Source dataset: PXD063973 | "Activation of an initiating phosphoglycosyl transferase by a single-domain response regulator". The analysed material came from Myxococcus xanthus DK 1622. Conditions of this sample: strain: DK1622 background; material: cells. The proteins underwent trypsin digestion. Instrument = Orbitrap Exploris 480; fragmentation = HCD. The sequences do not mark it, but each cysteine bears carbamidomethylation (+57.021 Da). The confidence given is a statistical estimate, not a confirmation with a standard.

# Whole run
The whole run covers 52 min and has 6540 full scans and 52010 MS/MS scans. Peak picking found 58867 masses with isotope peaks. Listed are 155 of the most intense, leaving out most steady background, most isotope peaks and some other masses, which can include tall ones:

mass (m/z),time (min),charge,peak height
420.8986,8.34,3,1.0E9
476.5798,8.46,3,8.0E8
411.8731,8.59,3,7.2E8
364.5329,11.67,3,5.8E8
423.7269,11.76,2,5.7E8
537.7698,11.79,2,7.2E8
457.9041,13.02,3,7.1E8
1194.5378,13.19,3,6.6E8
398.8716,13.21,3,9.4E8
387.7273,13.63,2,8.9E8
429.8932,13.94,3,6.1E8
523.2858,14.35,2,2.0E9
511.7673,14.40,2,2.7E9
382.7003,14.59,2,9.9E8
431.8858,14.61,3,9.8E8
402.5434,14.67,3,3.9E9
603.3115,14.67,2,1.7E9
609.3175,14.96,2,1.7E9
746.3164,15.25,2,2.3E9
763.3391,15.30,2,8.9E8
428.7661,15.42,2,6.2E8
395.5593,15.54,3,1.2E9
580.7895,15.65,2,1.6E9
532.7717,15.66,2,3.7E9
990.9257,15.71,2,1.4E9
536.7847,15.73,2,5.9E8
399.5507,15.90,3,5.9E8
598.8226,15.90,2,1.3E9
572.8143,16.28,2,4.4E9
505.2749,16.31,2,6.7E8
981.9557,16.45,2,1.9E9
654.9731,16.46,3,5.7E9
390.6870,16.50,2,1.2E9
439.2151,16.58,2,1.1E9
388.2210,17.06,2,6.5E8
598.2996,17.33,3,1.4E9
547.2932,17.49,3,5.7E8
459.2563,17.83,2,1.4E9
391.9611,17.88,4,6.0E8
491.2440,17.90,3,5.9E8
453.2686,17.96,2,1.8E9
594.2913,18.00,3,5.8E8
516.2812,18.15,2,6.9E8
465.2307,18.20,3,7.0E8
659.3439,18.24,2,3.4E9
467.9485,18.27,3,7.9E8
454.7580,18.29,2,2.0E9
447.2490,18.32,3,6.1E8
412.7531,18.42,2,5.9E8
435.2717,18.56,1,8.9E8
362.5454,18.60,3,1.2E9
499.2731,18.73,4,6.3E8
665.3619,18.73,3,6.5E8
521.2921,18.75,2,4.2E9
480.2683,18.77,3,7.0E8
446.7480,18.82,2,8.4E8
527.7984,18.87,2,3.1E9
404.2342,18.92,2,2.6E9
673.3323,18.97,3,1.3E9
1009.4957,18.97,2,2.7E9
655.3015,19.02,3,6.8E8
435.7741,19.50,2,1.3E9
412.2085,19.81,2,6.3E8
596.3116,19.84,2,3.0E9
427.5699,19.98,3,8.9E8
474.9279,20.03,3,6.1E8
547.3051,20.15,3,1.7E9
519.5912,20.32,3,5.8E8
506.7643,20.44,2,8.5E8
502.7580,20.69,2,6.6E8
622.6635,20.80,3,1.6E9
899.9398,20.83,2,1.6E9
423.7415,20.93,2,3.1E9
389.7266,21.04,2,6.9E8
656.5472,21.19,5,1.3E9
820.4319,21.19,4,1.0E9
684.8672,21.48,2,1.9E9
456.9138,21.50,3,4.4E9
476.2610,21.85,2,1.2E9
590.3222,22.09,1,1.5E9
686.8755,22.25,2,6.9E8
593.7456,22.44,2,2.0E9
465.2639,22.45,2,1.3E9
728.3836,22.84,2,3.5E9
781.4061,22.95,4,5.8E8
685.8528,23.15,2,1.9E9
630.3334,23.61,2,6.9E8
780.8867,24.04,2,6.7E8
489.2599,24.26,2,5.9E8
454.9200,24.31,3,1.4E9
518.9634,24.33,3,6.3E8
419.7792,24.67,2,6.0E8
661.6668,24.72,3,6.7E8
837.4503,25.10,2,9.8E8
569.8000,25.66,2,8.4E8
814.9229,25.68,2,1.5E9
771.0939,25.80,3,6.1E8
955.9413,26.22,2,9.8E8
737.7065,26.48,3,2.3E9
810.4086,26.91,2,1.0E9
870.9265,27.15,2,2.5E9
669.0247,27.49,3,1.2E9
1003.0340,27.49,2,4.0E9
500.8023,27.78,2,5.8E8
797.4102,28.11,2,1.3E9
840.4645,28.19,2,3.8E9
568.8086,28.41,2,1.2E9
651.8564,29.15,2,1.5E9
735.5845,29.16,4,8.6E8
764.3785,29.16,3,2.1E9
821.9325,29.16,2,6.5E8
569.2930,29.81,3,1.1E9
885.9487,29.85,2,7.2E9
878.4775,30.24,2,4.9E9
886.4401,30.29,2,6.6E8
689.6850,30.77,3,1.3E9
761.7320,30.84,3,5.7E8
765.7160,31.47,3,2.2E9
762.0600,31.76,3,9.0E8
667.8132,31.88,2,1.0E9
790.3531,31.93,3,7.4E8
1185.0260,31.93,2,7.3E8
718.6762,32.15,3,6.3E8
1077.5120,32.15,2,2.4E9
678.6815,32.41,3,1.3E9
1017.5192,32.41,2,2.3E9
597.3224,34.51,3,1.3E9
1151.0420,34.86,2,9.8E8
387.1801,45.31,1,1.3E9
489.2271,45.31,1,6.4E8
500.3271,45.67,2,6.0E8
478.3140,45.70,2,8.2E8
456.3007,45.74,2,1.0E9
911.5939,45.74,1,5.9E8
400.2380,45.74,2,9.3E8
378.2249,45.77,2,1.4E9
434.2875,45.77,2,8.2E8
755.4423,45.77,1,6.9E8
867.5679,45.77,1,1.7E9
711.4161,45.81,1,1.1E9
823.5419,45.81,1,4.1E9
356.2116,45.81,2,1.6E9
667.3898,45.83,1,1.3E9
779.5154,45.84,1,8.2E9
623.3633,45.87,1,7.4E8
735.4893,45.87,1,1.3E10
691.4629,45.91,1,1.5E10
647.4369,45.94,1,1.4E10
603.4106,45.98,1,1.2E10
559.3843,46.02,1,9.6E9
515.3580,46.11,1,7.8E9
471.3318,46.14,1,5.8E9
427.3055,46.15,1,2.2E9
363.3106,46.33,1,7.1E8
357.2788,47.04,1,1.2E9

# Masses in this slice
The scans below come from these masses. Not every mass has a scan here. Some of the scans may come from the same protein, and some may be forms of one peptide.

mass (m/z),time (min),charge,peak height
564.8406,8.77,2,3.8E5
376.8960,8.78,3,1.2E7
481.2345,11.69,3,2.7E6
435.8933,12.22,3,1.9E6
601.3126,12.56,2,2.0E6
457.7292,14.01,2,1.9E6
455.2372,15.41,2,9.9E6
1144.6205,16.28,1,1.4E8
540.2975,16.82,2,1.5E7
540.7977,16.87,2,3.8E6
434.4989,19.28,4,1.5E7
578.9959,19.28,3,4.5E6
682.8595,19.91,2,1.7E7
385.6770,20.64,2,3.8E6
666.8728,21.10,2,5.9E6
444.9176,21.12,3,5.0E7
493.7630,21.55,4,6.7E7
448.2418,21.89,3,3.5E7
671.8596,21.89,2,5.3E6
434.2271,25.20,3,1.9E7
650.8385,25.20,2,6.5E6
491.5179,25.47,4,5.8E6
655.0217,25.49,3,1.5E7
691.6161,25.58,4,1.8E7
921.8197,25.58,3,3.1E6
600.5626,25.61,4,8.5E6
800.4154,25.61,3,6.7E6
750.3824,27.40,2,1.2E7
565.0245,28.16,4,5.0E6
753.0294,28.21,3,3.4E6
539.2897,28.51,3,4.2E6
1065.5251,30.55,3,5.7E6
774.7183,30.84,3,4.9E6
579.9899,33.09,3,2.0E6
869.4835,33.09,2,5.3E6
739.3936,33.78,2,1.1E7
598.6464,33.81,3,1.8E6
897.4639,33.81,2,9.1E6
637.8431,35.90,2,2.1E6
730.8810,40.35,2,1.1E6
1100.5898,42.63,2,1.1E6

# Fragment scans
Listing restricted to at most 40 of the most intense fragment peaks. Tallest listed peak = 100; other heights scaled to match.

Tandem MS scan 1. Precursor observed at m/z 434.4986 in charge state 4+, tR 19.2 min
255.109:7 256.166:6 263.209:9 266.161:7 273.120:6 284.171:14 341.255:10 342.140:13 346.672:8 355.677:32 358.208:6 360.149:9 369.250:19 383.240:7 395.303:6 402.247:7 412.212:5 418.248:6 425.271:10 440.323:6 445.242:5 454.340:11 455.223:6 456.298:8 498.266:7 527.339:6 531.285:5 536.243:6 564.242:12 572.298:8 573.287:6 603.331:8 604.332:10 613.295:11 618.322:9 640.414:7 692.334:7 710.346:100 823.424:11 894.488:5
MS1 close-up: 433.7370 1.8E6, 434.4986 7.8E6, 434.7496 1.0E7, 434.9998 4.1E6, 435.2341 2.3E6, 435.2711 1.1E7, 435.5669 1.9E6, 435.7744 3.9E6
Candidate sequences:
#1 IKVIVSGGSALPDDVHK (near certain)
Protein: Long-chain-fatty-acid CoA ligase (MXAN_1528, Q1DC43)
Labelled peaks:
* 710.346 = y6
* 355.677 = y6^2+
* 284.171 = y2
* 564.242 = int PDDVH
* 613.295 = y5
* 454.340 = b4
* 823.424 = y7
* 341.255 = b3
* 346.672 = y6-H2O^2+
* 692.334 = y6-H2O
* 498.266 = y4
* 266.161 = y2-H2O
* 383.240 = y3
* 440.323 = int KVIV
* 273.120 = int GGSA

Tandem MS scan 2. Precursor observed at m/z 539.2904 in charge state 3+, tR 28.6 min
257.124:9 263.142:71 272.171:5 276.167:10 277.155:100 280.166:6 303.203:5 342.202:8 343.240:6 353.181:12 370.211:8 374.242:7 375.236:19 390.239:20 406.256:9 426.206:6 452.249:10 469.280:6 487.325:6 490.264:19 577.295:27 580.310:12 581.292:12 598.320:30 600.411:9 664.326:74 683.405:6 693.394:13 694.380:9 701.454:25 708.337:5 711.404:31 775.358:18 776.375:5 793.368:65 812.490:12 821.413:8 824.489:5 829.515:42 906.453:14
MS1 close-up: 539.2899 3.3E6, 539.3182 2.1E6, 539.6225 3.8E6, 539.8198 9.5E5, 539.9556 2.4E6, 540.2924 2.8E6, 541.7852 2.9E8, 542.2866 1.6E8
Candidate sequences: unidentified

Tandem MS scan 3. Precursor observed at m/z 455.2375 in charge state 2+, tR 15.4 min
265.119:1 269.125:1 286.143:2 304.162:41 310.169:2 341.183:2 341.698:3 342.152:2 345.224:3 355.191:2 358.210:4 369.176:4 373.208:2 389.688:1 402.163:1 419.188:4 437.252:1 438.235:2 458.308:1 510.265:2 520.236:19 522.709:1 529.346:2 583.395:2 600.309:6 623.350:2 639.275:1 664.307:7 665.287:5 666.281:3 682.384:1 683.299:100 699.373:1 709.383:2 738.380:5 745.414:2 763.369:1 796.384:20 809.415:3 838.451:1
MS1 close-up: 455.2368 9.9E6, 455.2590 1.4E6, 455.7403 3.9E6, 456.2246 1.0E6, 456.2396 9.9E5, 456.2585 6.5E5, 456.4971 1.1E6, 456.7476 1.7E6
Candidate sequences:
#1 LLYTDER (near certain)
Protein: Aminotransferase (MXAN_3386, Q1D6Z0)
Labelled peaks:
* 683.299 = y5
* 304.162 = y2
* 796.384 = y6
* 520.236 = y4
* 665.287 = y5-H2O
* 419.188 = y3
* 342.152 = y5^2+
* 402.163 = y3-NH3
* 265.119 = int YT
* 389.688 = y6-H2O^2+

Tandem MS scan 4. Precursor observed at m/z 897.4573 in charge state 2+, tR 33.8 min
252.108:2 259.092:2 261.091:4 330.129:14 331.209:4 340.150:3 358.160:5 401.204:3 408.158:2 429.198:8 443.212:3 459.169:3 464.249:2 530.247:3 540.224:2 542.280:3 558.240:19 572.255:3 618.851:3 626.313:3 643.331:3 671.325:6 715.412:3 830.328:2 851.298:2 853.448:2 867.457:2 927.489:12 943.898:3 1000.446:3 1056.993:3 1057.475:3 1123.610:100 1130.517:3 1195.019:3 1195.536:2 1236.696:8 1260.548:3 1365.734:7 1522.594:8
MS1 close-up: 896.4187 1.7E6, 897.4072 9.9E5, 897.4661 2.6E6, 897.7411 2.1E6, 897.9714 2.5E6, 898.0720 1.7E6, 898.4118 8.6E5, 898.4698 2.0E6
Candidate sequences:
#1 AEEVEIPVPDVVADVGR (very likely)
Protein: Long-chain-fatty-acid CoA ligase (MXAN_1528, Q1DC43)
Labelled peaks:
* 1123.610 = y11
* 558.240 = b5
* 330.129 = b3
* 927.489 = y9
* 429.198 = b4
* 1236.696 = y12
* 1365.734 = y13
* 671.325 = b6
* 358.160 = int EEV
* 331.209 = y3
* 715.412 = y7
* 618.851 = y12^2+
* 401.204 = a4
* 340.150 = int EEV-H2O
* 643.331 = a6
* 530.247 = a5
* 540.224 = b5-H2O
* 259.092 = int EE
* 464.249 = y9^2+

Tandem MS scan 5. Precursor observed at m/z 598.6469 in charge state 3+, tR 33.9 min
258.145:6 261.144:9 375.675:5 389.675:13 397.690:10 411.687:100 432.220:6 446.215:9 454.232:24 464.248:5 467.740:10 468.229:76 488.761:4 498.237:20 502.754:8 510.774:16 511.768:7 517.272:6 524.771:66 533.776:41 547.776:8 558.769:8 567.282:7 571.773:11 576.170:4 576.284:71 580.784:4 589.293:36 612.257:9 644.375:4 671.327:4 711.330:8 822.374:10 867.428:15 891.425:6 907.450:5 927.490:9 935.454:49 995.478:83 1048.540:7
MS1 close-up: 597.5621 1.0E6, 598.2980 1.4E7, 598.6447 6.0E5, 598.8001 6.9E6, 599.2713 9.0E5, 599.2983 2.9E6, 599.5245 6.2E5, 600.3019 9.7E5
The same neutral mass as scan 4, at another charge and at about the same time. Recurring here: that scan's b6, y9 and y9^2+.
Candidate sequences:
#1 AEEVEIPVPDVVADVGR (toss-up)
Protein: Long-chain-fatty-acid CoA ligase (MXAN_1528, Q1DC43), if the peptide is right
Labelled peaks:
* 927.490 = y9
* 517.272 = y5
* 464.248 = y9^2+
* 671.327 = b6

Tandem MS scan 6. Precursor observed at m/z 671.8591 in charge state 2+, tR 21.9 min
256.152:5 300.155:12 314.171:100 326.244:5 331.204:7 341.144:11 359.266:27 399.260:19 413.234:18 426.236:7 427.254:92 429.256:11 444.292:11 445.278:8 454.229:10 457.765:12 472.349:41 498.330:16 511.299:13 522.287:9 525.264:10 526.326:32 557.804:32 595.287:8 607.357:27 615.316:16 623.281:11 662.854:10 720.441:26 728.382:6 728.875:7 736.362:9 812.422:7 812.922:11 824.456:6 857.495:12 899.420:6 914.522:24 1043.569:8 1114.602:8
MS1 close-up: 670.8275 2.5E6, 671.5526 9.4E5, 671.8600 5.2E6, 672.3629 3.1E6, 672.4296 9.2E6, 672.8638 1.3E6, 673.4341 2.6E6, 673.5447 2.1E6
Candidate sequences:
#1 LDAEGHLYLVGR (near certain)
Protein: Long-chain-fatty-acid CoA ligase (MXAN_1528, Q1DC43)
Labelled peaks:
* 557.804 = y10^2+
* 607.357 = y5
* 720.441 = y6
* 914.522 = y8
* 615.316 = y11^2+
* 457.765 = y8^2+
* 857.495 = y7
* 300.155 = b3
* 444.292 = y4
* 623.281 = b6
* 429.256 = y7^2+
* 662.854 = p-H2O^2+
* 736.362 = b7
* 522.287 = y9^2+
* 595.287 = a6
* 1043.569 = y9
* 1114.602 = y10
* 331.204 = y3
* 899.420 = b8

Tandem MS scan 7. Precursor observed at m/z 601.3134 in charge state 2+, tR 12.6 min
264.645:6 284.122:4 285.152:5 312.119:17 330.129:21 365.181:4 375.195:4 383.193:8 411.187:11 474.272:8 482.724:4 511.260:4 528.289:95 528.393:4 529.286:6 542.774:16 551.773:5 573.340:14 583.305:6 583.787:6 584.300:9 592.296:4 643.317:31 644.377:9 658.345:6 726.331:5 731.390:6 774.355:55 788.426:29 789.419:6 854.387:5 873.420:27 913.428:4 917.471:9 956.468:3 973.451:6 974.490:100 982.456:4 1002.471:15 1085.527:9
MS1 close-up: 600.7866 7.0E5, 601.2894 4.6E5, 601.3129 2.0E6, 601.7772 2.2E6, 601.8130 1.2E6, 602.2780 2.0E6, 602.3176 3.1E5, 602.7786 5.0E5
Candidate sequences:
#1 VQGEGSAVEVAR (near certain)
Protein: Exodeoxyribonuclease 7 large subunit (xseA, Q1D3G0)
Labelled peaks:
* 974.490 = y10
* 788.426 = y8
* 542.774 = y11-H2O^2+
* 573.340 = y5
* 917.471 = y9
* 1085.527 = y11-NH3
* 644.377 = y6
* 474.272 = y4
* 731.390 = y7
* 551.773 = y11^2+
* 285.152 = b3
* 592.296 = p-H2O^2+
* 956.468 = b10
Looks chimeric with: EAEVMDPQQR (2+), giving b3 330.129, y4 528.289, y5 643.317, y6 774.355, y7 873.420, y8 1002.471

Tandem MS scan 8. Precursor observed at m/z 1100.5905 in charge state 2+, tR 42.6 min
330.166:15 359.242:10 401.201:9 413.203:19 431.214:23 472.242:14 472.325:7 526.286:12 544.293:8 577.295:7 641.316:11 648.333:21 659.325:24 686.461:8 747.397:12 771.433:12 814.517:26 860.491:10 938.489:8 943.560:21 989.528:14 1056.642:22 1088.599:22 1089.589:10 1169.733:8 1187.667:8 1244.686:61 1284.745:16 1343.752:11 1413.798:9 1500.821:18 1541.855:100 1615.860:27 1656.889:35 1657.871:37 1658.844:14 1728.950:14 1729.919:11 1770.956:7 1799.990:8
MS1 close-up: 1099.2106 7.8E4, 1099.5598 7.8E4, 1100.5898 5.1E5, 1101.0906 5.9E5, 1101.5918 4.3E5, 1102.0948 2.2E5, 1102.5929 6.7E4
Candidate sequences:
#1 VETTLDPTVGVVELVASDISR (near certain)
Protein: histidine kinase (MXAN_4053, Q1D542)
Labelled peaks:
* 1541.855 = y15
* 1244.686 = y12
* 1656.889 = y16
* 659.325 = b6
* 431.214 = b4
* 1088.599 = y10
* 648.333 = y6
* 413.203 = b4-H2O
* 330.166 = b3
* 989.528 = y9
* 771.433 = y15^2+
* 526.286 = b5-H2O
* 747.397 = y7
* 1343.752 = y13
* 641.316 = b6-H2O
* 860.491 = y8
* 938.489 = b9-H2O
* 1187.667 = y11
* 544.293 = b5
* 577.295 = y5

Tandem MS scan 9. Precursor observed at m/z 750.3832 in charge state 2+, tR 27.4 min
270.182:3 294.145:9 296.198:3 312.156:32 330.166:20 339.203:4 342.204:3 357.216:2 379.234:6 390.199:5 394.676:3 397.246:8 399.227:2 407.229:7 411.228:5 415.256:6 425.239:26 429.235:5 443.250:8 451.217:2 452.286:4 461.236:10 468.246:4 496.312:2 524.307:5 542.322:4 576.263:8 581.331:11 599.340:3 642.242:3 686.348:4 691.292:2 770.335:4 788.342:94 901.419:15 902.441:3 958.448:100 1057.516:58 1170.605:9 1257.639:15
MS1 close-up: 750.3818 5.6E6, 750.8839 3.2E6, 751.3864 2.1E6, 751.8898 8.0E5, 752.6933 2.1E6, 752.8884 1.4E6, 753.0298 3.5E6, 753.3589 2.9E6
Candidate sequences:
#1 ELSIVGLPDDAGGEK (near certain)
Protein: Long-chain-fatty-acid CoA ligase (MXAN_1528, Q1DC43)
Labelled peaks:
* 958.448 = y10
* 788.342 = y8
* 1057.516 = y11
* 312.156 = b3-H2O
* 425.239 = b4-H2O
* 330.166 = b3
* 1257.639 = y13
* 901.419 = y9
* 581.331 = b6-H2O
* 461.236 = y5
* 1170.605 = y12
* 443.250 = b4
* 576.263 = y6
* 415.256 = a4
* 524.307 = b5-H2O
* 390.199 = y4
* 770.335 = y8-H2O
* 542.322 = b5
* 270.182 = int IVG
* 394.676 = y8^2+
* 599.340 = b6
* 451.217 = y9^2+
* 357.216 = int SIVG
* 691.292 = y7

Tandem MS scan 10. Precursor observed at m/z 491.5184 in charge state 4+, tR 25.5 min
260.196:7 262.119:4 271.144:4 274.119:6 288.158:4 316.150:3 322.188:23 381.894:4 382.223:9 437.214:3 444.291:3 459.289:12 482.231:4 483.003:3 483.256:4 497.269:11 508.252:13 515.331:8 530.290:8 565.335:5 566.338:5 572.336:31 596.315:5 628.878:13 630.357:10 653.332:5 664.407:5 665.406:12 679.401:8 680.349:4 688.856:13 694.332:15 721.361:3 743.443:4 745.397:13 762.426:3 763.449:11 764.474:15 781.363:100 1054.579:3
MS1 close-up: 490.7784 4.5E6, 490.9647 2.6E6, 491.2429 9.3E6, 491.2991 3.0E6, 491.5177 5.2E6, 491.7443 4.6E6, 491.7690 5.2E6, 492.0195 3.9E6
Candidate sequences:
#1 NFLVIANHSSHLDAGLVR (near certain)
Protein: Long-chain-fatty-acid CoA ligase (MXAN_1528, Q1DC43)
Labelled peaks:
* 688.856 = y13^2+
* 745.397 = y14^2+
* 497.269 = y14^3+
* 630.357 = y6
* 530.290 = y15^3+
* 515.331 = y5
* 596.315 = y11^2+
* 653.332 = y12^2+
* 262.119 = b2
* 680.349 = y13-NH3^2+
* 743.443 = y7
* 444.291 = y4
Looks chimeric with: TVSWADFR (2+), giving b3 288.158, y2 322.188, y3 437.214, y4 508.252, y5 694.332, y6 781.363

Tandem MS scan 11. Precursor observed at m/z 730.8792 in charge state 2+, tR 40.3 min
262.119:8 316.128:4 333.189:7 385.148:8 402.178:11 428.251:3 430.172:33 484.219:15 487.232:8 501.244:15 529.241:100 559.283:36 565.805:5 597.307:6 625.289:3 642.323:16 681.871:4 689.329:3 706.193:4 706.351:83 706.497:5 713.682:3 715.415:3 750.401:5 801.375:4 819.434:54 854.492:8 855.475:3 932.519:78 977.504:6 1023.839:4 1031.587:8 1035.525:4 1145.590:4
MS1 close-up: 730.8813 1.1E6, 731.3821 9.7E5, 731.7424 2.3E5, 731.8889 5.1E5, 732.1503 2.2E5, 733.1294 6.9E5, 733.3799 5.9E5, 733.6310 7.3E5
Candidate sequences:
#1 [-17.0265]-QGFNVLIFPEGTR (near certain)
Protein: Long-chain-fatty-acid CoA ligase (MXAN_1528, Q1DC43)
Labelled peaks:
* 529.241 = b5
* 706.351 = y6
* 932.519 = y8
* 819.434 = y7
* 559.283 = y5
* 430.172 = b4
* 642.323 = b6
* 501.244 = a5
* 402.178 = a4
* 262.119 = int FN
* 1031.587 = y9
* 333.189 = y3
* 316.128 = b3
* 689.329 = y6-NH3

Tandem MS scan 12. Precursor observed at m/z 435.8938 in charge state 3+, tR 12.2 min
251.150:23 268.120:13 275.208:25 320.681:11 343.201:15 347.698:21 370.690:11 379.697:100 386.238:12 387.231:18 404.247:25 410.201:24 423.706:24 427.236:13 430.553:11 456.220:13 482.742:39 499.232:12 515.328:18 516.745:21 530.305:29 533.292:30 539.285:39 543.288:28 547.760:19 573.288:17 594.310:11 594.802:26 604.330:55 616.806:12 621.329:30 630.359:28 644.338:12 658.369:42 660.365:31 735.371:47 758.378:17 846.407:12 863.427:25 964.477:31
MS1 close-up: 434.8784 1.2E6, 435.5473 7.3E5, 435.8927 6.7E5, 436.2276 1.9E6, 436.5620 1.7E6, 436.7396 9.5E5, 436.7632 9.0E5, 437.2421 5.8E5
Candidate sequences:
#1 NHSSHLDAGLVR (toss-up)
Protein: Long-chain-fatty-acid CoA ligase (MXAN_1528, Q1DC43), if the peptide is right
Labelled peaks:
* 630.359 = y6
* 516.745 = b10^2+
* 515.328 = y5

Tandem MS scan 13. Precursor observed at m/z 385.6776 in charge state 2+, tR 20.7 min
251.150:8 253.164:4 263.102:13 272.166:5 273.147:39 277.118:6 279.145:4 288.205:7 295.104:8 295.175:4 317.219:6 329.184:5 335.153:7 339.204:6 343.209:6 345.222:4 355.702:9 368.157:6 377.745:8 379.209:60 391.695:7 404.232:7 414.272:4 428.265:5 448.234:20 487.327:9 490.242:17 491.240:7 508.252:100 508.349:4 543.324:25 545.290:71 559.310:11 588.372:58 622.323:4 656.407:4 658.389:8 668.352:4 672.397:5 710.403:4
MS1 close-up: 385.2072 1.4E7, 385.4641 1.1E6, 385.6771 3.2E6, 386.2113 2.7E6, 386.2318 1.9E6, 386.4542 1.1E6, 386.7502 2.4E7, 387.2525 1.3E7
Candidate sequences: unassigned

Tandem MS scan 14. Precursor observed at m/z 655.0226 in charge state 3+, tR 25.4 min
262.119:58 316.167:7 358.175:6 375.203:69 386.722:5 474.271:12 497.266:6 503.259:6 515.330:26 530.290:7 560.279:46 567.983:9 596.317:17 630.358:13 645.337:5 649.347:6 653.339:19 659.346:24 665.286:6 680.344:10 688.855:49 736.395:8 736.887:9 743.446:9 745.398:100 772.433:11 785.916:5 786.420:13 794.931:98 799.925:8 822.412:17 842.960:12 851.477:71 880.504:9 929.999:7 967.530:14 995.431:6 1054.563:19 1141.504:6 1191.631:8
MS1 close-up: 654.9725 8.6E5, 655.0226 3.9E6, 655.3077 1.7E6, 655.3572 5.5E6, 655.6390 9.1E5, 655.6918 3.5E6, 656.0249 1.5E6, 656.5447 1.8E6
The same neutral mass as scan 10, at another charge and at about the same time. The peaks in common include scan 10's y5, y6, y7, y11^2+, y12^2+, y13^2+, y14^2+ and y15^3+.
Candidate sequences:
#1 NFLVIANHSSHLDAGLVR (near certain)
Protein: Long-chain-fatty-acid CoA ligase (MXAN_1528, Q1DC43)
Labelled peaks:
* 745.398 = y14^2+
* 794.931 = y15^2+
* 851.477 = y16^2+
* 375.203 = b3
* 262.119 = b2
* 688.855 = y13^2+
* 515.330 = y5
* 1054.563 = y10
* 653.339 = y12^2+
* 596.317 = y11^2+
* 967.530 = y9
* 630.358 = y6
* 786.420 = y15-NH3^2+
* 474.271 = b4
* 842.960 = y16-NH3^2+
* 772.433 = b7
* 680.344 = y13-NH3^2+
* 743.446 = y7
* 567.983 = y16^3+
* 736.887 = y14-NH3^2+
* 880.504 = y8
* 736.395 = y14-H2O^2+
* 1191.631 = y11
* 530.290 = y15^3+
* 649.347 = p-NH3^3+
* 358.175 = b3-NH3
Looks chimeric with: NAHSATTWSGQYVGGAEAR (3+), giving y5 503.259, y6 560.279, y7 659.346, y8 822.412, b11 1141.504

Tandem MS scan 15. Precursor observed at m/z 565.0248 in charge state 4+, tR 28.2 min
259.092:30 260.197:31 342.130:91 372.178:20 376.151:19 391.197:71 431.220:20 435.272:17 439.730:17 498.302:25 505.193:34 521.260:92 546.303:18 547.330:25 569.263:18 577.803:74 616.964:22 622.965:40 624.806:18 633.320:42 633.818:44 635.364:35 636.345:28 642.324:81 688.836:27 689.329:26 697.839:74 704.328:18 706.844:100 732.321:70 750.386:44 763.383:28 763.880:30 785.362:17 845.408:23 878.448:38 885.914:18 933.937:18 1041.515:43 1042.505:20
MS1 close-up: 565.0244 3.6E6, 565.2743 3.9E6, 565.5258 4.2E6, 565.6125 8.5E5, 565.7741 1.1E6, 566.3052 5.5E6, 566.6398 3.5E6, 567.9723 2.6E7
Candidate sequences:
#1 NIYPDELEELYQDHTHIK (near certain)
Protein: Long-chain-fatty-acid CoA ligase (MXAN_1528, Q1DC43)
Labelled peaks:
* 706.844 = y11^2+
* 521.260 = y8^2+
* 342.130 = int PDE
* 642.324 = y10^2+
* 697.839 = y11-H2O^2+
* 577.803 = y9^2+
* 391.197 = b3
* 732.321 = b6
* 633.818 = y10-NH3^2+
* 750.386 = y6
* 1041.515 = y8
* 633.320 = y10-H2O^2+
* 622.965 = y15^3+
* 878.448 = y7
* 635.364 = y5
* 505.193 = int YPDE
* 260.197 = y2
* 763.880 = y12^2+ 13C
* 259.092 = int EE
* 763.383 = y12^2+
* 498.302 = y4
* 845.408 = b7
* 372.178 = int ELE
* 431.220 = y7-NH3^2+
* 376.151 = int YPD
* 704.328 = b17^3+
* 933.937 = y15^2+
* 439.730 = y7^2+

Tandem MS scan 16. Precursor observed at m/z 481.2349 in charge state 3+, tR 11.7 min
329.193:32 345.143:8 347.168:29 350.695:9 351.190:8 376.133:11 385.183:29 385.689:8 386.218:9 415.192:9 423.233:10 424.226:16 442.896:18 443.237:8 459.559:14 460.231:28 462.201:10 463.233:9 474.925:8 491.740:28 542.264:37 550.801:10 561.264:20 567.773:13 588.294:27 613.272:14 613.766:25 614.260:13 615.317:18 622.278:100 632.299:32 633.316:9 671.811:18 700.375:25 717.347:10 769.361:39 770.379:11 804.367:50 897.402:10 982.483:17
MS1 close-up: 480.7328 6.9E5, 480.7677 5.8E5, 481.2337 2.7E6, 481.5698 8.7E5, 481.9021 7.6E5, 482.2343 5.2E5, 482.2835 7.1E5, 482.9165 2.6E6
Candidate sequences:
#1 VVCTGGVHAVDGDR (near certain)
Protein: Organic solvent tolerance-like N-terminal domain-containing protein (MXAN_1059, Q1DDF3)
Labelled peaks:
* 622.278 = y12^2+
* 769.361 = y7
* 542.264 = y11^2+
* 632.299 = y6
* 385.183 = y7^2+
* 347.168 = y3
* 460.231 = b4
* 491.740 = y10^2+
* 613.766 = y12-NH3^2+
* 561.264 = y5
* 671.811 = y13^2+
* 982.483 = y10
* 613.272 = y12-H2O^2+
* 567.773 = b12-H2O^2+
* 376.133 = int CTGG
* 462.201 = y4
* 463.233 = y9^2+
* 415.192 = y12^3+

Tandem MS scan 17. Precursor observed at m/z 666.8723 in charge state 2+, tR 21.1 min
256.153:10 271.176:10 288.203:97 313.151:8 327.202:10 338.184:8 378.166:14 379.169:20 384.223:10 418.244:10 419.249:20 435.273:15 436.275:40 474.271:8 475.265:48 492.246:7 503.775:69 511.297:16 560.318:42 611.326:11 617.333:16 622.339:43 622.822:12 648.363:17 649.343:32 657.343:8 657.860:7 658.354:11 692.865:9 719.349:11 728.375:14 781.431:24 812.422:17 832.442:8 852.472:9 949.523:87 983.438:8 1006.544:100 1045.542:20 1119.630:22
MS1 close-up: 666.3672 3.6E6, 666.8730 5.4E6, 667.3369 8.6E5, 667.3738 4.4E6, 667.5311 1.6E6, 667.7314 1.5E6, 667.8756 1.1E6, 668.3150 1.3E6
Candidate sequences:
#1 VNIGPALGHADLR (near certain)
Protein: Long-chain-fatty-acid CoA ligase (MXAN_1528, Q1DC43)
Labelled peaks:
* 1006.544 = y10
* 288.203 = y2
* 949.523 = y9
* 503.775 = y10^2+
* 475.265 = y9^2+
* 560.318 = y11^2+
* 781.431 = y7
* 1119.630 = y11
* 1045.542 = b11
* 617.333 = y12^2+
* 658.354 = p-NH3^2+
* 611.326 = y5
* 271.176 = y2-NH3
* 327.202 = b3
* 384.223 = b4
* 852.472 = y8
* 474.271 = y4

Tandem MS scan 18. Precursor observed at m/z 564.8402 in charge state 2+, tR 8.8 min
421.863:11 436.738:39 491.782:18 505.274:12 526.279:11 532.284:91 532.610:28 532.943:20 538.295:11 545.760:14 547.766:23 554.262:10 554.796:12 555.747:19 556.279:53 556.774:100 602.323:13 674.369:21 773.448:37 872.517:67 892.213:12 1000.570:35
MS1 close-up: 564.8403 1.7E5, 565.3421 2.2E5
Candidate sequences:
#1 KQVVEELKR (very likely)
Protein: Long-chain-fatty-acid CoA ligase (MXAN_1528, Q1DC43)
Labelled peaks:
* 872.517 = y7
* 773.448 = y6
* 1000.570 = y8
* 491.782 = y8-H2O^2+

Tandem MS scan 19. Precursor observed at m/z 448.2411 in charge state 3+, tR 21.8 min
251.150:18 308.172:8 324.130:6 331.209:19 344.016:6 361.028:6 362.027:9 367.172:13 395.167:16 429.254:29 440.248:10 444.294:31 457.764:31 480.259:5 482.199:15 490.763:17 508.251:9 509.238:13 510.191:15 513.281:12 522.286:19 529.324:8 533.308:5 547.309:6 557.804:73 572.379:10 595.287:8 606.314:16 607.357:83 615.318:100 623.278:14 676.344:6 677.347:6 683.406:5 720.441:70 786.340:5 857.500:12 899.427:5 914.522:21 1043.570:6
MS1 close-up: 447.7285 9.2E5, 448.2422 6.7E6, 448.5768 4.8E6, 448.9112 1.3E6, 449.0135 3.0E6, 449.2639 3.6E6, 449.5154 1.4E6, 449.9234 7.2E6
Same neutral mass as scan 6, in a different charge state and at about the same time. Shared peaks include scan 6's y7, y7^2+, y8, y8^2+, y9, y9^2+, y10^2+ and y11^2+.
Candidate sequences:
#1 LDAEGHLYLVGR (near certain)
Protein: Long-chain-fatty-acid CoA ligase (MXAN_1528, Q1DC43)
Labelled peaks:
* 615.318 = y11^2+
* 607.357 = y5
* 557.804 = y10^2+
* 720.441 = y6
* 457.764 = y8^2+
* 444.294 = y4
* 429.254 = y7^2+
* 914.522 = y8
* 331.209 = y3
* 522.286 = y9^2+
* 251.150 = int HL
* 395.167 = int AEGH
* 606.314 = y11-H2O^2+
* 623.278 = b6
* 857.500 = y7
* 513.281 = y9-H2O^2+
* 595.287 = a6
* 308.172 = int GHL
* 324.130 = int EGH
* 1043.570 = y9
* 899.427 = b8

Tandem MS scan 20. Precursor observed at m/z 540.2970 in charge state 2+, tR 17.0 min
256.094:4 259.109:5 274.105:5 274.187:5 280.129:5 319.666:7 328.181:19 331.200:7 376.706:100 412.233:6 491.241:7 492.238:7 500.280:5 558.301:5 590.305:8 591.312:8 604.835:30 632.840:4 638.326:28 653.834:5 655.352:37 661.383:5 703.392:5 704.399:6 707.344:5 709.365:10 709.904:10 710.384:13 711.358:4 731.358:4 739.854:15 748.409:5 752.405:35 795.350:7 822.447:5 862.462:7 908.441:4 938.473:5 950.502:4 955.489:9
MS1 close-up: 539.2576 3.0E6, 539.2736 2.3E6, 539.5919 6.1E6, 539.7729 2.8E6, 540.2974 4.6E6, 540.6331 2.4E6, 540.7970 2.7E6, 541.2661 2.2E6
Candidate sequences:
#1 VDLPPAGASPR (very likely)
Protein: Long-chain-fatty-acid CoA ligase (MXAN_1528, Q1DC43)
Labelled peaks:
* 376.706 = y8^2+
* 655.352 = y7
* 752.405 = y8
* 638.326 = y7-NH3
* 319.666 = y7-NH3^2+
* 412.233 = y4-H2O
* 558.301 = y6

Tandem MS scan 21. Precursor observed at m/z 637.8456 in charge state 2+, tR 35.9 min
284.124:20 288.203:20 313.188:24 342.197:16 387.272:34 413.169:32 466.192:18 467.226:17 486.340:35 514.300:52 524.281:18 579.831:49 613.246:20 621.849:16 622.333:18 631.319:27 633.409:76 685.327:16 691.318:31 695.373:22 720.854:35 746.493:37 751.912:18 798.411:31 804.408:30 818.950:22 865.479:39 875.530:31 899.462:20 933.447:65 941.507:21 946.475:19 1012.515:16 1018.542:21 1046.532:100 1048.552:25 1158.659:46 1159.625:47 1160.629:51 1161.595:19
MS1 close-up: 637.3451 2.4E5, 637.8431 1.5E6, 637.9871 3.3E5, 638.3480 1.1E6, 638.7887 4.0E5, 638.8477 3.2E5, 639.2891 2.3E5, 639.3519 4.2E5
Candidate sequences: no reliable match
Part of the spectrum fits: EIVVEGQPGEELFVVIR (3+), giving y2 288.203, y3 387.272, y4 486.340, y5 633.409, y6 746.493, y7 875.530, y10 1158.659

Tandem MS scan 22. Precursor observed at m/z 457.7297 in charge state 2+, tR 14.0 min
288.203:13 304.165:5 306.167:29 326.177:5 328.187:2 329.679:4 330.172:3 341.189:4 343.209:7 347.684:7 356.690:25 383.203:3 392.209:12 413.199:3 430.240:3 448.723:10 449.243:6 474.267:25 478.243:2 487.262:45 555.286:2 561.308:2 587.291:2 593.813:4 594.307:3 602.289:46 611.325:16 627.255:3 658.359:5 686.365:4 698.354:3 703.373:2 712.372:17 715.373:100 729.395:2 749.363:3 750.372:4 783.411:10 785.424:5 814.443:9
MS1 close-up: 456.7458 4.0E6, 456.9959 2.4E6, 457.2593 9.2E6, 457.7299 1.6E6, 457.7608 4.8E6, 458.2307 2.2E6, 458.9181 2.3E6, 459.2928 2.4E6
Candidate sequences:
#1 MATHGELR (near certain)
Protein: Long-chain-fatty-acid CoA ligase (MXAN_1528, Q1DC43)
Labelled peaks:
* 306.167 = y5^2+
* 474.267 = y4
* 356.690 = y6^2+
* 712.372 = y6
* 611.325 = y5
* 288.203 = y2
* 392.209 = y7^2+
* 783.411 = y7
* 448.723 = p-H2O^2+
* 347.684 = y6-H2O^2+
* 627.255 = b6
* 383.203 = y7-H2O^2+

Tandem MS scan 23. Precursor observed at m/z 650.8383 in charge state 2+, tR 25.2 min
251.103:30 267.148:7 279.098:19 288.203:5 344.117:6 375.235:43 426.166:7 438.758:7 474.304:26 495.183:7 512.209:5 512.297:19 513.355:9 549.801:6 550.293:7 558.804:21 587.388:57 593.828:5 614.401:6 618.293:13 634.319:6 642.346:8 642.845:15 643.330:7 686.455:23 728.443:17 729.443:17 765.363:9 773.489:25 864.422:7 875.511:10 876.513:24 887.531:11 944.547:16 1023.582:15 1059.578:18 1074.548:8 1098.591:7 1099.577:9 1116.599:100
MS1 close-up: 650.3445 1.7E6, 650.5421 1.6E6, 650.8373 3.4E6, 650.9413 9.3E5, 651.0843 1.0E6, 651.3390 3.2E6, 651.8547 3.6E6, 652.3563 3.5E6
Candidate sequences:
#1 DYFFNTPLKR (very likely)
Protein: Long-chain-fatty-acid CoA ligase (MXAN_1528, Q1DC43)
Labelled peaks:
* 251.103 = a2
* 279.098 = b2
* 728.443 = y6
* 875.511 = y7
* 513.355 = y4
* 426.166 = b3
* 614.401 = y5

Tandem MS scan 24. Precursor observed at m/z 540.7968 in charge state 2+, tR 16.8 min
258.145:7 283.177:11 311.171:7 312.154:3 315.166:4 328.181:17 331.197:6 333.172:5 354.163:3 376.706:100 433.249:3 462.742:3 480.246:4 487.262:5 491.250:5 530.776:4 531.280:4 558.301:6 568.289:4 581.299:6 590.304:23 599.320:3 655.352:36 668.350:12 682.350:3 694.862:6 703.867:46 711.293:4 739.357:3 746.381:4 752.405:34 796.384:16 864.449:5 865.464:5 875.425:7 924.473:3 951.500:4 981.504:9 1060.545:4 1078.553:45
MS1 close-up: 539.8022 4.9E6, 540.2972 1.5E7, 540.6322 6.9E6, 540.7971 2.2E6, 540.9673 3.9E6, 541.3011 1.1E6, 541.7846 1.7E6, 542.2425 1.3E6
Candidate sequences:
#1 VDLPPAGASPR via the M+1 peak (near certain)
Protein: Long-chain-fatty-acid CoA ligase (MXAN_1528, Q1DC43)
Labelled peaks:
* 376.706 = y8^2+
* 655.352 = y7
* 752.405 = y8
* 558.301 = y6
* 487.262 = y5
* 433.249 = y9^2+

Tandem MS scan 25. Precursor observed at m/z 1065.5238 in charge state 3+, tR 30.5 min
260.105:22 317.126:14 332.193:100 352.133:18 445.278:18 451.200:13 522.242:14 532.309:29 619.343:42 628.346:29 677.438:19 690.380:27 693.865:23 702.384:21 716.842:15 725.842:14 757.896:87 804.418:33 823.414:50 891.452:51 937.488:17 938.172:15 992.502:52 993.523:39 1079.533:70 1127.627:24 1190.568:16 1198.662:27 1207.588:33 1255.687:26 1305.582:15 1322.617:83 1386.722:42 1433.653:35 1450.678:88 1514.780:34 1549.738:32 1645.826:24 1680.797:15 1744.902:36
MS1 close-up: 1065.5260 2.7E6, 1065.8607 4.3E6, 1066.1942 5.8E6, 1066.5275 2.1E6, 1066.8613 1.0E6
Candidate sequences:
#1 MGYVAGPKPLLAGMQMVQDQSTSNASSIGQK (near certain)
Protein: Aminotransferase (MXAN_3386, Q1D6Z0)
Labelled peaks:
* 332.193 = y3
* 1450.678 = y14
* 757.896 = b15^2+
* 1322.617 = y13
* 1079.533 = y11
* 992.502 = y10
* 891.452 = y9
* 823.414 = b16^2+
* 1386.722 = b14
* 619.343 = y6
* 1744.902 = b17
* 1433.653 = y14-NH3
* 1514.780 = b15
* 804.418 = b8
* 1207.588 = y12
* 1549.738 = y15
* 532.309 = y5
* 628.346 = b13^2+
* 690.380 = y7
* 1198.662 = b12
* 1255.687 = b13
* 1127.627 = b11
* 1645.826 = b16
* 693.865 = b14^2+
* 260.105 = int MQ
* 352.133 = b3
* 445.278 = y4
* 1190.568 = y12-NH3
* 1680.797 = y16
* 1305.582 = y13-NH3
* 716.842 = y14-H2O^2+
* 317.126 = int GMQ
* 522.242 = b5
* 725.842 = y14^2+
* 451.200 = b4

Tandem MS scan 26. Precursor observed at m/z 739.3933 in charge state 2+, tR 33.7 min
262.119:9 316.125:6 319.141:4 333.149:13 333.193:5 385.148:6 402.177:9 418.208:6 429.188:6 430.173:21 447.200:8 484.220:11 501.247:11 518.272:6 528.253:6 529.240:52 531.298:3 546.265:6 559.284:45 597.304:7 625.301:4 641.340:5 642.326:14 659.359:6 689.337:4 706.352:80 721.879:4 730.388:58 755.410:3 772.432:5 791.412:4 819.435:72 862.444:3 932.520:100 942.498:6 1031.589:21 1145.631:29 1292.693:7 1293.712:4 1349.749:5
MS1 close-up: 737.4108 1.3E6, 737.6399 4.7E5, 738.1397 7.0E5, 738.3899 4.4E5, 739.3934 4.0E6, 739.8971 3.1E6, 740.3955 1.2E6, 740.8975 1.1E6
Relative to scan 11, the neutral mass is about 17.03 Da heavier. Shared peaks include that scan's y3, y5, y6, y7, y8 and y9. Shifted by that mass: that scan's b4 to 447.200, b5 to 546.265, b6 to 659.359.
Candidate sequences:
#1 QGFNVLIFPEGTR (near certain)
Protein: Long-chain-fatty-acid CoA ligase (MXAN_1528, Q1DC43)
Labelled peaks:
* 932.520 = y8
* 706.352 = y6
* 819.435 = y7
* 730.388 = p-H2O^2+
* 529.240 = b5-NH3
* 559.284 = y5
* 1145.631 = y10
* 1031.589 = y9
* 430.173 = b4-NH3
* 642.326 = b6-NH3
* 262.119 = int FN
* 447.200 = b4
* 1292.693 = y11
* 659.359 = b6
* 518.272 = a5
* 418.208 = int GFNV
* 316.125 = b3-NH3
* 429.188 = b4-H2O
* 528.253 = b5-H2O
* 546.265 = b5
* 333.193 = y3
* 772.432 = b7
* 641.340 = b6-H2O
* 319.141 = int GFN
* 755.410 = b7-NH3

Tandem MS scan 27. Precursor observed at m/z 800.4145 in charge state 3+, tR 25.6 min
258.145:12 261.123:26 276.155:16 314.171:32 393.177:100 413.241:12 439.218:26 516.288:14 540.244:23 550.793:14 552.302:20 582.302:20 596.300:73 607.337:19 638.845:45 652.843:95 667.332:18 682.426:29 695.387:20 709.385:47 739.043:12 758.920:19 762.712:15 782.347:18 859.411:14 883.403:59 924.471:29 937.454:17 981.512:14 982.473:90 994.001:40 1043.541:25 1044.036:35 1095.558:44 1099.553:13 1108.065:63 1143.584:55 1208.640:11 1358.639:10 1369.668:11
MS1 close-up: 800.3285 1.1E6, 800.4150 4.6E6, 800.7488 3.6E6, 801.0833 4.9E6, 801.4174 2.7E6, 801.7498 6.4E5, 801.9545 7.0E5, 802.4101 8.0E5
Candidate sequences:
#1 IAEVLRPHDCLIVTDDIYEK (near certain)
Protein: Aminotransferase (MXAN_3386, Q1D6Z0)
Labelled peaks:
* 652.843 = b11^2+
* 982.473 = y8
* 596.300 = b10^2+
* 1108.065 = y18^2+
* 883.403 = y7
* 1143.584 = y19^2+
* 709.385 = b12^2+
* 1095.558 = y9
* 994.001 = y16^2+
* 1044.036 = y17^2+ 13C
* 314.171 = b3
* 924.471 = b16^2+
* 682.426 = b6
* 439.218 = y3
* 1043.541 = y17^2+
* 552.302 = y4
* 758.920 = b13^2+
* 667.332 = y5
* 782.347 = y6
* 937.454 = y15^2+
* 276.155 = y2
* 516.288 = b9^2+
* 859.411 = y14^2+
* 1099.553 = y18-NH3^2+
* 413.241 = b4
* 258.145 = y2-H2O
* 739.043 = y18^3+
* 1208.640 = y10

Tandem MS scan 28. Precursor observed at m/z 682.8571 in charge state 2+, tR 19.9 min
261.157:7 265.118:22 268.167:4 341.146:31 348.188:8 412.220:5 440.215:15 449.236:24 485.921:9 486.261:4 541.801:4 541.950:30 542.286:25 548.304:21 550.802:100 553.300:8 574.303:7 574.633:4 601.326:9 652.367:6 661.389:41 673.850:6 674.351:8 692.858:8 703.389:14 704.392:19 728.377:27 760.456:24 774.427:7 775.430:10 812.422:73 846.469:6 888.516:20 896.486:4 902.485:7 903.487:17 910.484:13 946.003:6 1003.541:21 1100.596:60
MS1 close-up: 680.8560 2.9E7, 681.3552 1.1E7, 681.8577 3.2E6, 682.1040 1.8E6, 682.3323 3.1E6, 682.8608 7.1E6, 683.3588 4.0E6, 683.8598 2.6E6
Candidate sequences:
#1 YTPDQVLVTSGGK (near certain)
Protein: Aminotransferase (MXAN_3386, Q1D6Z0)
Labelled peaks:
* 550.802 = y11^2+
* 1100.596 = y11
* 661.389 = y7
* 341.146 = int PDQ
* 542.286 = y11-NH3^2+
* 449.236 = y5
* 760.456 = y8
* 265.118 = b2
* 1003.541 = y10
* 548.304 = y6
* 888.516 = y9
* 440.215 = int PDQV
* 601.326 = y12^2+
* 348.188 = y4
* 553.300 = int PDQVL
* 674.351 = p-H2O^2+ 13C
* 261.157 = y3
* 652.367 = int PDQVLV
* 673.850 = p-H2O^2+
* 541.801 = y11-H2O^2+

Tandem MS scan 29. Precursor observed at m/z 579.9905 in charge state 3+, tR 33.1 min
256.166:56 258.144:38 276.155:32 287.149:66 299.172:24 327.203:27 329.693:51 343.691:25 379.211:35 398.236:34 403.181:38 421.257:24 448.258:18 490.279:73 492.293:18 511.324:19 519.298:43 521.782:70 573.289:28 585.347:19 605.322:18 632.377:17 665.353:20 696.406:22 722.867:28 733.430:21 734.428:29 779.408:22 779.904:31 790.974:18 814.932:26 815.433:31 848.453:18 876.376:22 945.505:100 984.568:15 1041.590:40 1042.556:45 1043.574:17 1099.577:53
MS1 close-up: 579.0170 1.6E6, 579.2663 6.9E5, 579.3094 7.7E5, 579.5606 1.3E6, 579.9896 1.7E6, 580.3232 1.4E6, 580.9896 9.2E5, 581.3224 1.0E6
Candidate sequences:
#1 AALAALQGPPDTIAAMVK (near certain)
Protein: Aminotransferase (MXAN_3386, Q1D6Z0)
Labelled peaks:
* 945.505 = y9
* 521.782 = y10^2+
* 256.166 = b3
* 1099.577 = y11
* 1042.556 = y10
* 519.298 = y5
* 398.236 = b5
* 327.203 = b4
* 299.172 = int LQG
* 696.406 = b8
* 733.430 = y7
* 511.324 = b6
* 605.322 = y12-H2O^2+
* 848.453 = y8
* 448.258 = y4
* 632.377 = y6

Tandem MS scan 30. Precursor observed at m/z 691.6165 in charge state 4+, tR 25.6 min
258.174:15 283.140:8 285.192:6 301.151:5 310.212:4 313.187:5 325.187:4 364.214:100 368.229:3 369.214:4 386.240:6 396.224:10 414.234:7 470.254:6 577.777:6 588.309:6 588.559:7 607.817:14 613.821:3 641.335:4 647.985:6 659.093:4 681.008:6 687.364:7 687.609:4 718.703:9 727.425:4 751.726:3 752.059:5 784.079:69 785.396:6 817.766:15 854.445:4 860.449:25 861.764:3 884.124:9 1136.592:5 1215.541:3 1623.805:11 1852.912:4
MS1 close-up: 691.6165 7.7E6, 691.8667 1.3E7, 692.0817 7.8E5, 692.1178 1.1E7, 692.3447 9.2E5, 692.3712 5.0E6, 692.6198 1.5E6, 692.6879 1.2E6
Candidate sequences:
#1 LAGATPVIVPTREEDGFAPDPDAIRR (very likely)
Protein: Aminotransferase (MXAN_3386, Q1D6Z0)
Labelled peaks:
* 364.214 = y6^2+
* 784.079 = y21^3+
* 860.449 = y24^3+
* 817.766 = y22^3+
* 258.174 = y4^2+
* 607.817 = y11^2+
* 396.224 = b5-H2O
* 718.703 = y19^3+
* 884.124 = y25^3+
* 414.234 = b5
* 687.364 = p-NH3^4+
* 647.985 = y17^3+
* 386.240 = a5
* 285.192 = a4
* 681.008 = y18^3+
* 470.254 = y8^2+
* 301.151 = int AGAT
* 313.187 = b4
* 752.059 = y20^3+ 13C
* 727.425 = y6
* 687.609 = p-NH3^4+ 13C
* 310.212 = int PVI
* 369.214 = int ATPV
* 751.726 = y20^3+

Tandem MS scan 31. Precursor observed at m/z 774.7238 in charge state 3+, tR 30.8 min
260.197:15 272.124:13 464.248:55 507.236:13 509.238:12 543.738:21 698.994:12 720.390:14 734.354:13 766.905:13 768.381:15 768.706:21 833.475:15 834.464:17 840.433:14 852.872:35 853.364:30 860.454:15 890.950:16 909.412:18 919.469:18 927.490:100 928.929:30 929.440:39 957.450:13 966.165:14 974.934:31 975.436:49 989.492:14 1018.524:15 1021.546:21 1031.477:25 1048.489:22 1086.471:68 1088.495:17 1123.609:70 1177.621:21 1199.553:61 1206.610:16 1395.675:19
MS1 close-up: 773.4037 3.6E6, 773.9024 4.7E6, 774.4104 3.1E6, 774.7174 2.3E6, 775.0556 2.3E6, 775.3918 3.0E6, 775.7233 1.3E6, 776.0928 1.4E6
Compared with scan 4, this peptide measures about 528.25 Da heavier. Shared peaks include that scan's y9, y9^2+ and y11. Shifted by that mass: that scan's b5 to 1086.471 (b9 here), b6 to 1199.553 (b10 here).
Candidate sequences:
#1 ENERAEEVEIPVPDVVADVGR (toss-up)
Protein: Long-chain-fatty-acid CoA ligase (MXAN_1528, Q1DC43), if the peptide is right
Labelled peaks:
* 927.490 = y9
* 1123.609 = y11
* 1086.471 = b9
* 1199.553 = b10
* 464.248 = y9^2+
* 543.738 = b9^2+
* 1395.675 = b12
* 272.124 = int DVG

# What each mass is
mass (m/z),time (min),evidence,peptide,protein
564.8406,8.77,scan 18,KQVVEELKR,Long-chain-fatty-acid CoA ligase (Q1DC43)
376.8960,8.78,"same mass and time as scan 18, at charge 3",KQVVEELKR,Long-chain-fatty-acid CoA ligase (Q1DC43)
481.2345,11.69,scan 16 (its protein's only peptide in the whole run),VVCTGGVHAVDGDR,Organic solvent tolerance-like N-terminal domain-containing protein (Q1DDF3) (rests on one peptide)
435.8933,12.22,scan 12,NHSSHLDAGLVR (uncertain),"Long-chain-fatty-acid CoA ligase (Q1DC43), if the peptide is right"
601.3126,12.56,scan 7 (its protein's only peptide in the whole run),VQGEGSAVEVAR,xseA (rests on one peptide)
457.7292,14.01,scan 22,MATHGELR,Long-chain-fatty-acid CoA ligase (Q1DC43)
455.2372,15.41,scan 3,LLYTDER,Aminotransferase (Q1D6Z0)
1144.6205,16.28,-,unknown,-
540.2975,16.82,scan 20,VDLPPAGASPR,Long-chain-fatty-acid CoA ligase (Q1DC43)
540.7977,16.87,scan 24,VDLPPAGASPR via the M+1 peak,Long-chain-fatty-acid CoA ligase (Q1DC43)
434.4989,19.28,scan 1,IKVIVSGGSALPDDVHK,Long-chain-fatty-acid CoA ligase (Q1DC43)
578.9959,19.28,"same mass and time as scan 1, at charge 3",IKVIVSGGSALPDDVHK,Long-chain-fatty-acid CoA ligase (Q1DC43)
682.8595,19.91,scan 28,YTPDQVLVTSGGK,Aminotransferase (Q1D6Z0)
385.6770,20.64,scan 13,unknown,-
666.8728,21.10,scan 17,VNIGPALGHADLR,Long-chain-fatty-acid CoA ligase (Q1DC43)
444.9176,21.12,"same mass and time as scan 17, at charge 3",VNIGPALGHADLR,Long-chain-fatty-acid CoA ligase (Q1DC43)
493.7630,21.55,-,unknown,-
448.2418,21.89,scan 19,LDAEGHLYLVGR,Long-chain-fatty-acid CoA ligase (Q1DC43)
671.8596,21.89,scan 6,LDAEGHLYLVGR,Long-chain-fatty-acid CoA ligase (Q1DC43)
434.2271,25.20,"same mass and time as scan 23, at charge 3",DYFFNTPLKR,Long-chain-fatty-acid CoA ligase (Q1DC43)
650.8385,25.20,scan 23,DYFFNTPLKR,Long-chain-fatty-acid CoA ligase (Q1DC43)
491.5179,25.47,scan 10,NFLVIANHSSHLDAGLVR,Long-chain-fatty-acid CoA ligase (Q1DC43)
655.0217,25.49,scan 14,NFLVIANHSSHLDAGLVR,Long-chain-fatty-acid CoA ligase (Q1DC43)
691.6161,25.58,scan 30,LAGATPVIVPTREEDGFAPDPDAIRR,Aminotransferase (Q1D6Z0)
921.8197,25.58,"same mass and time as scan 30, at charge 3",LAGATPVIVPTREEDGFAPDPDAIRR,Aminotransferase (Q1D6Z0)
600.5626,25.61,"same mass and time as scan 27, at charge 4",IAEVLRPHDCLIVTDDIYEK,Aminotransferase (Q1D6Z0)
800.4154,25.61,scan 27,IAEVLRPHDCLIVTDDIYEK,Aminotransferase (Q1D6Z0)
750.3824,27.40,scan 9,ELSIVGLPDDAGGEK,Long-chain-fatty-acid CoA ligase (Q1DC43)
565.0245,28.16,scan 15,NIYPDELEELYQDHTHIK,Long-chain-fatty-acid CoA ligase (Q1DC43)
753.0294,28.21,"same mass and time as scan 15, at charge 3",NIYPDELEELYQDHTHIK,Long-chain-fatty-acid CoA ligase (Q1DC43)
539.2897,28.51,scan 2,unknown,-
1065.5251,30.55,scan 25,MGYVAGPKPLLAGMQMVQDQSTSNASSIGQK,Aminotransferase (Q1D6Z0)
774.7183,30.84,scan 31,ENERAEEVEIPVPDVVADVGR (uncertain),"Long-chain-fatty-acid CoA ligase (Q1DC43), if the peptide is right"
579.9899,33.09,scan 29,AALAALQGPPDTIAAMVK,Aminotransferase (Q1D6Z0)
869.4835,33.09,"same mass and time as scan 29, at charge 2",AALAALQGPPDTIAAMVK,Aminotransferase (Q1D6Z0)
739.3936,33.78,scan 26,QGFNVLIFPEGTR,Long-chain-fatty-acid CoA ligase (Q1DC43)
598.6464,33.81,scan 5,AEEVEIPVPDVVADVGR (uncertain),"Long-chain-fatty-acid CoA ligase (Q1DC43), if the peptide is right"
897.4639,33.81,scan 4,AEEVEIPVPDVVADVGR,Long-chain-fatty-acid CoA ligase (Q1DC43)
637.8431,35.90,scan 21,unknown,-
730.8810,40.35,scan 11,[-17.0265]-QGFNVLIFPEGTR,Long-chain-fatty-acid CoA ligase (Q1DC43)
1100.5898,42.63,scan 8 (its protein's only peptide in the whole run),VETTLDPTVGVVELVASDISR,histidine kinase (Q1D542) (rests on one peptide)

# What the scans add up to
- Scans 1, 4, 6, 9, 10, 11, 14, 15, 17, 18, 19, 20, 22, 23, 24 and 26: 12 peptides of Long-chain-fatty-acid CoA ligase (MXAN_1528, Q1DC43). These scans cover residues 842-849, 872-888, 981-992, 1004-1036, 1095-1103, 1218-1234, 1264-1281, 1298-1307, 1338-1350, 1401-1413 and 1450-1460 of its 1470 residues. Scans 5, 12 and 31 may belong here too.
- Scans 3, 25, 27, 28, 29 and 30: 6 peptides of Aminotransferase (MXAN_3386, Q1D6Z0). These scans cover residues 88-100, 133-158, 188-214 and 245-293 of its 396 residues.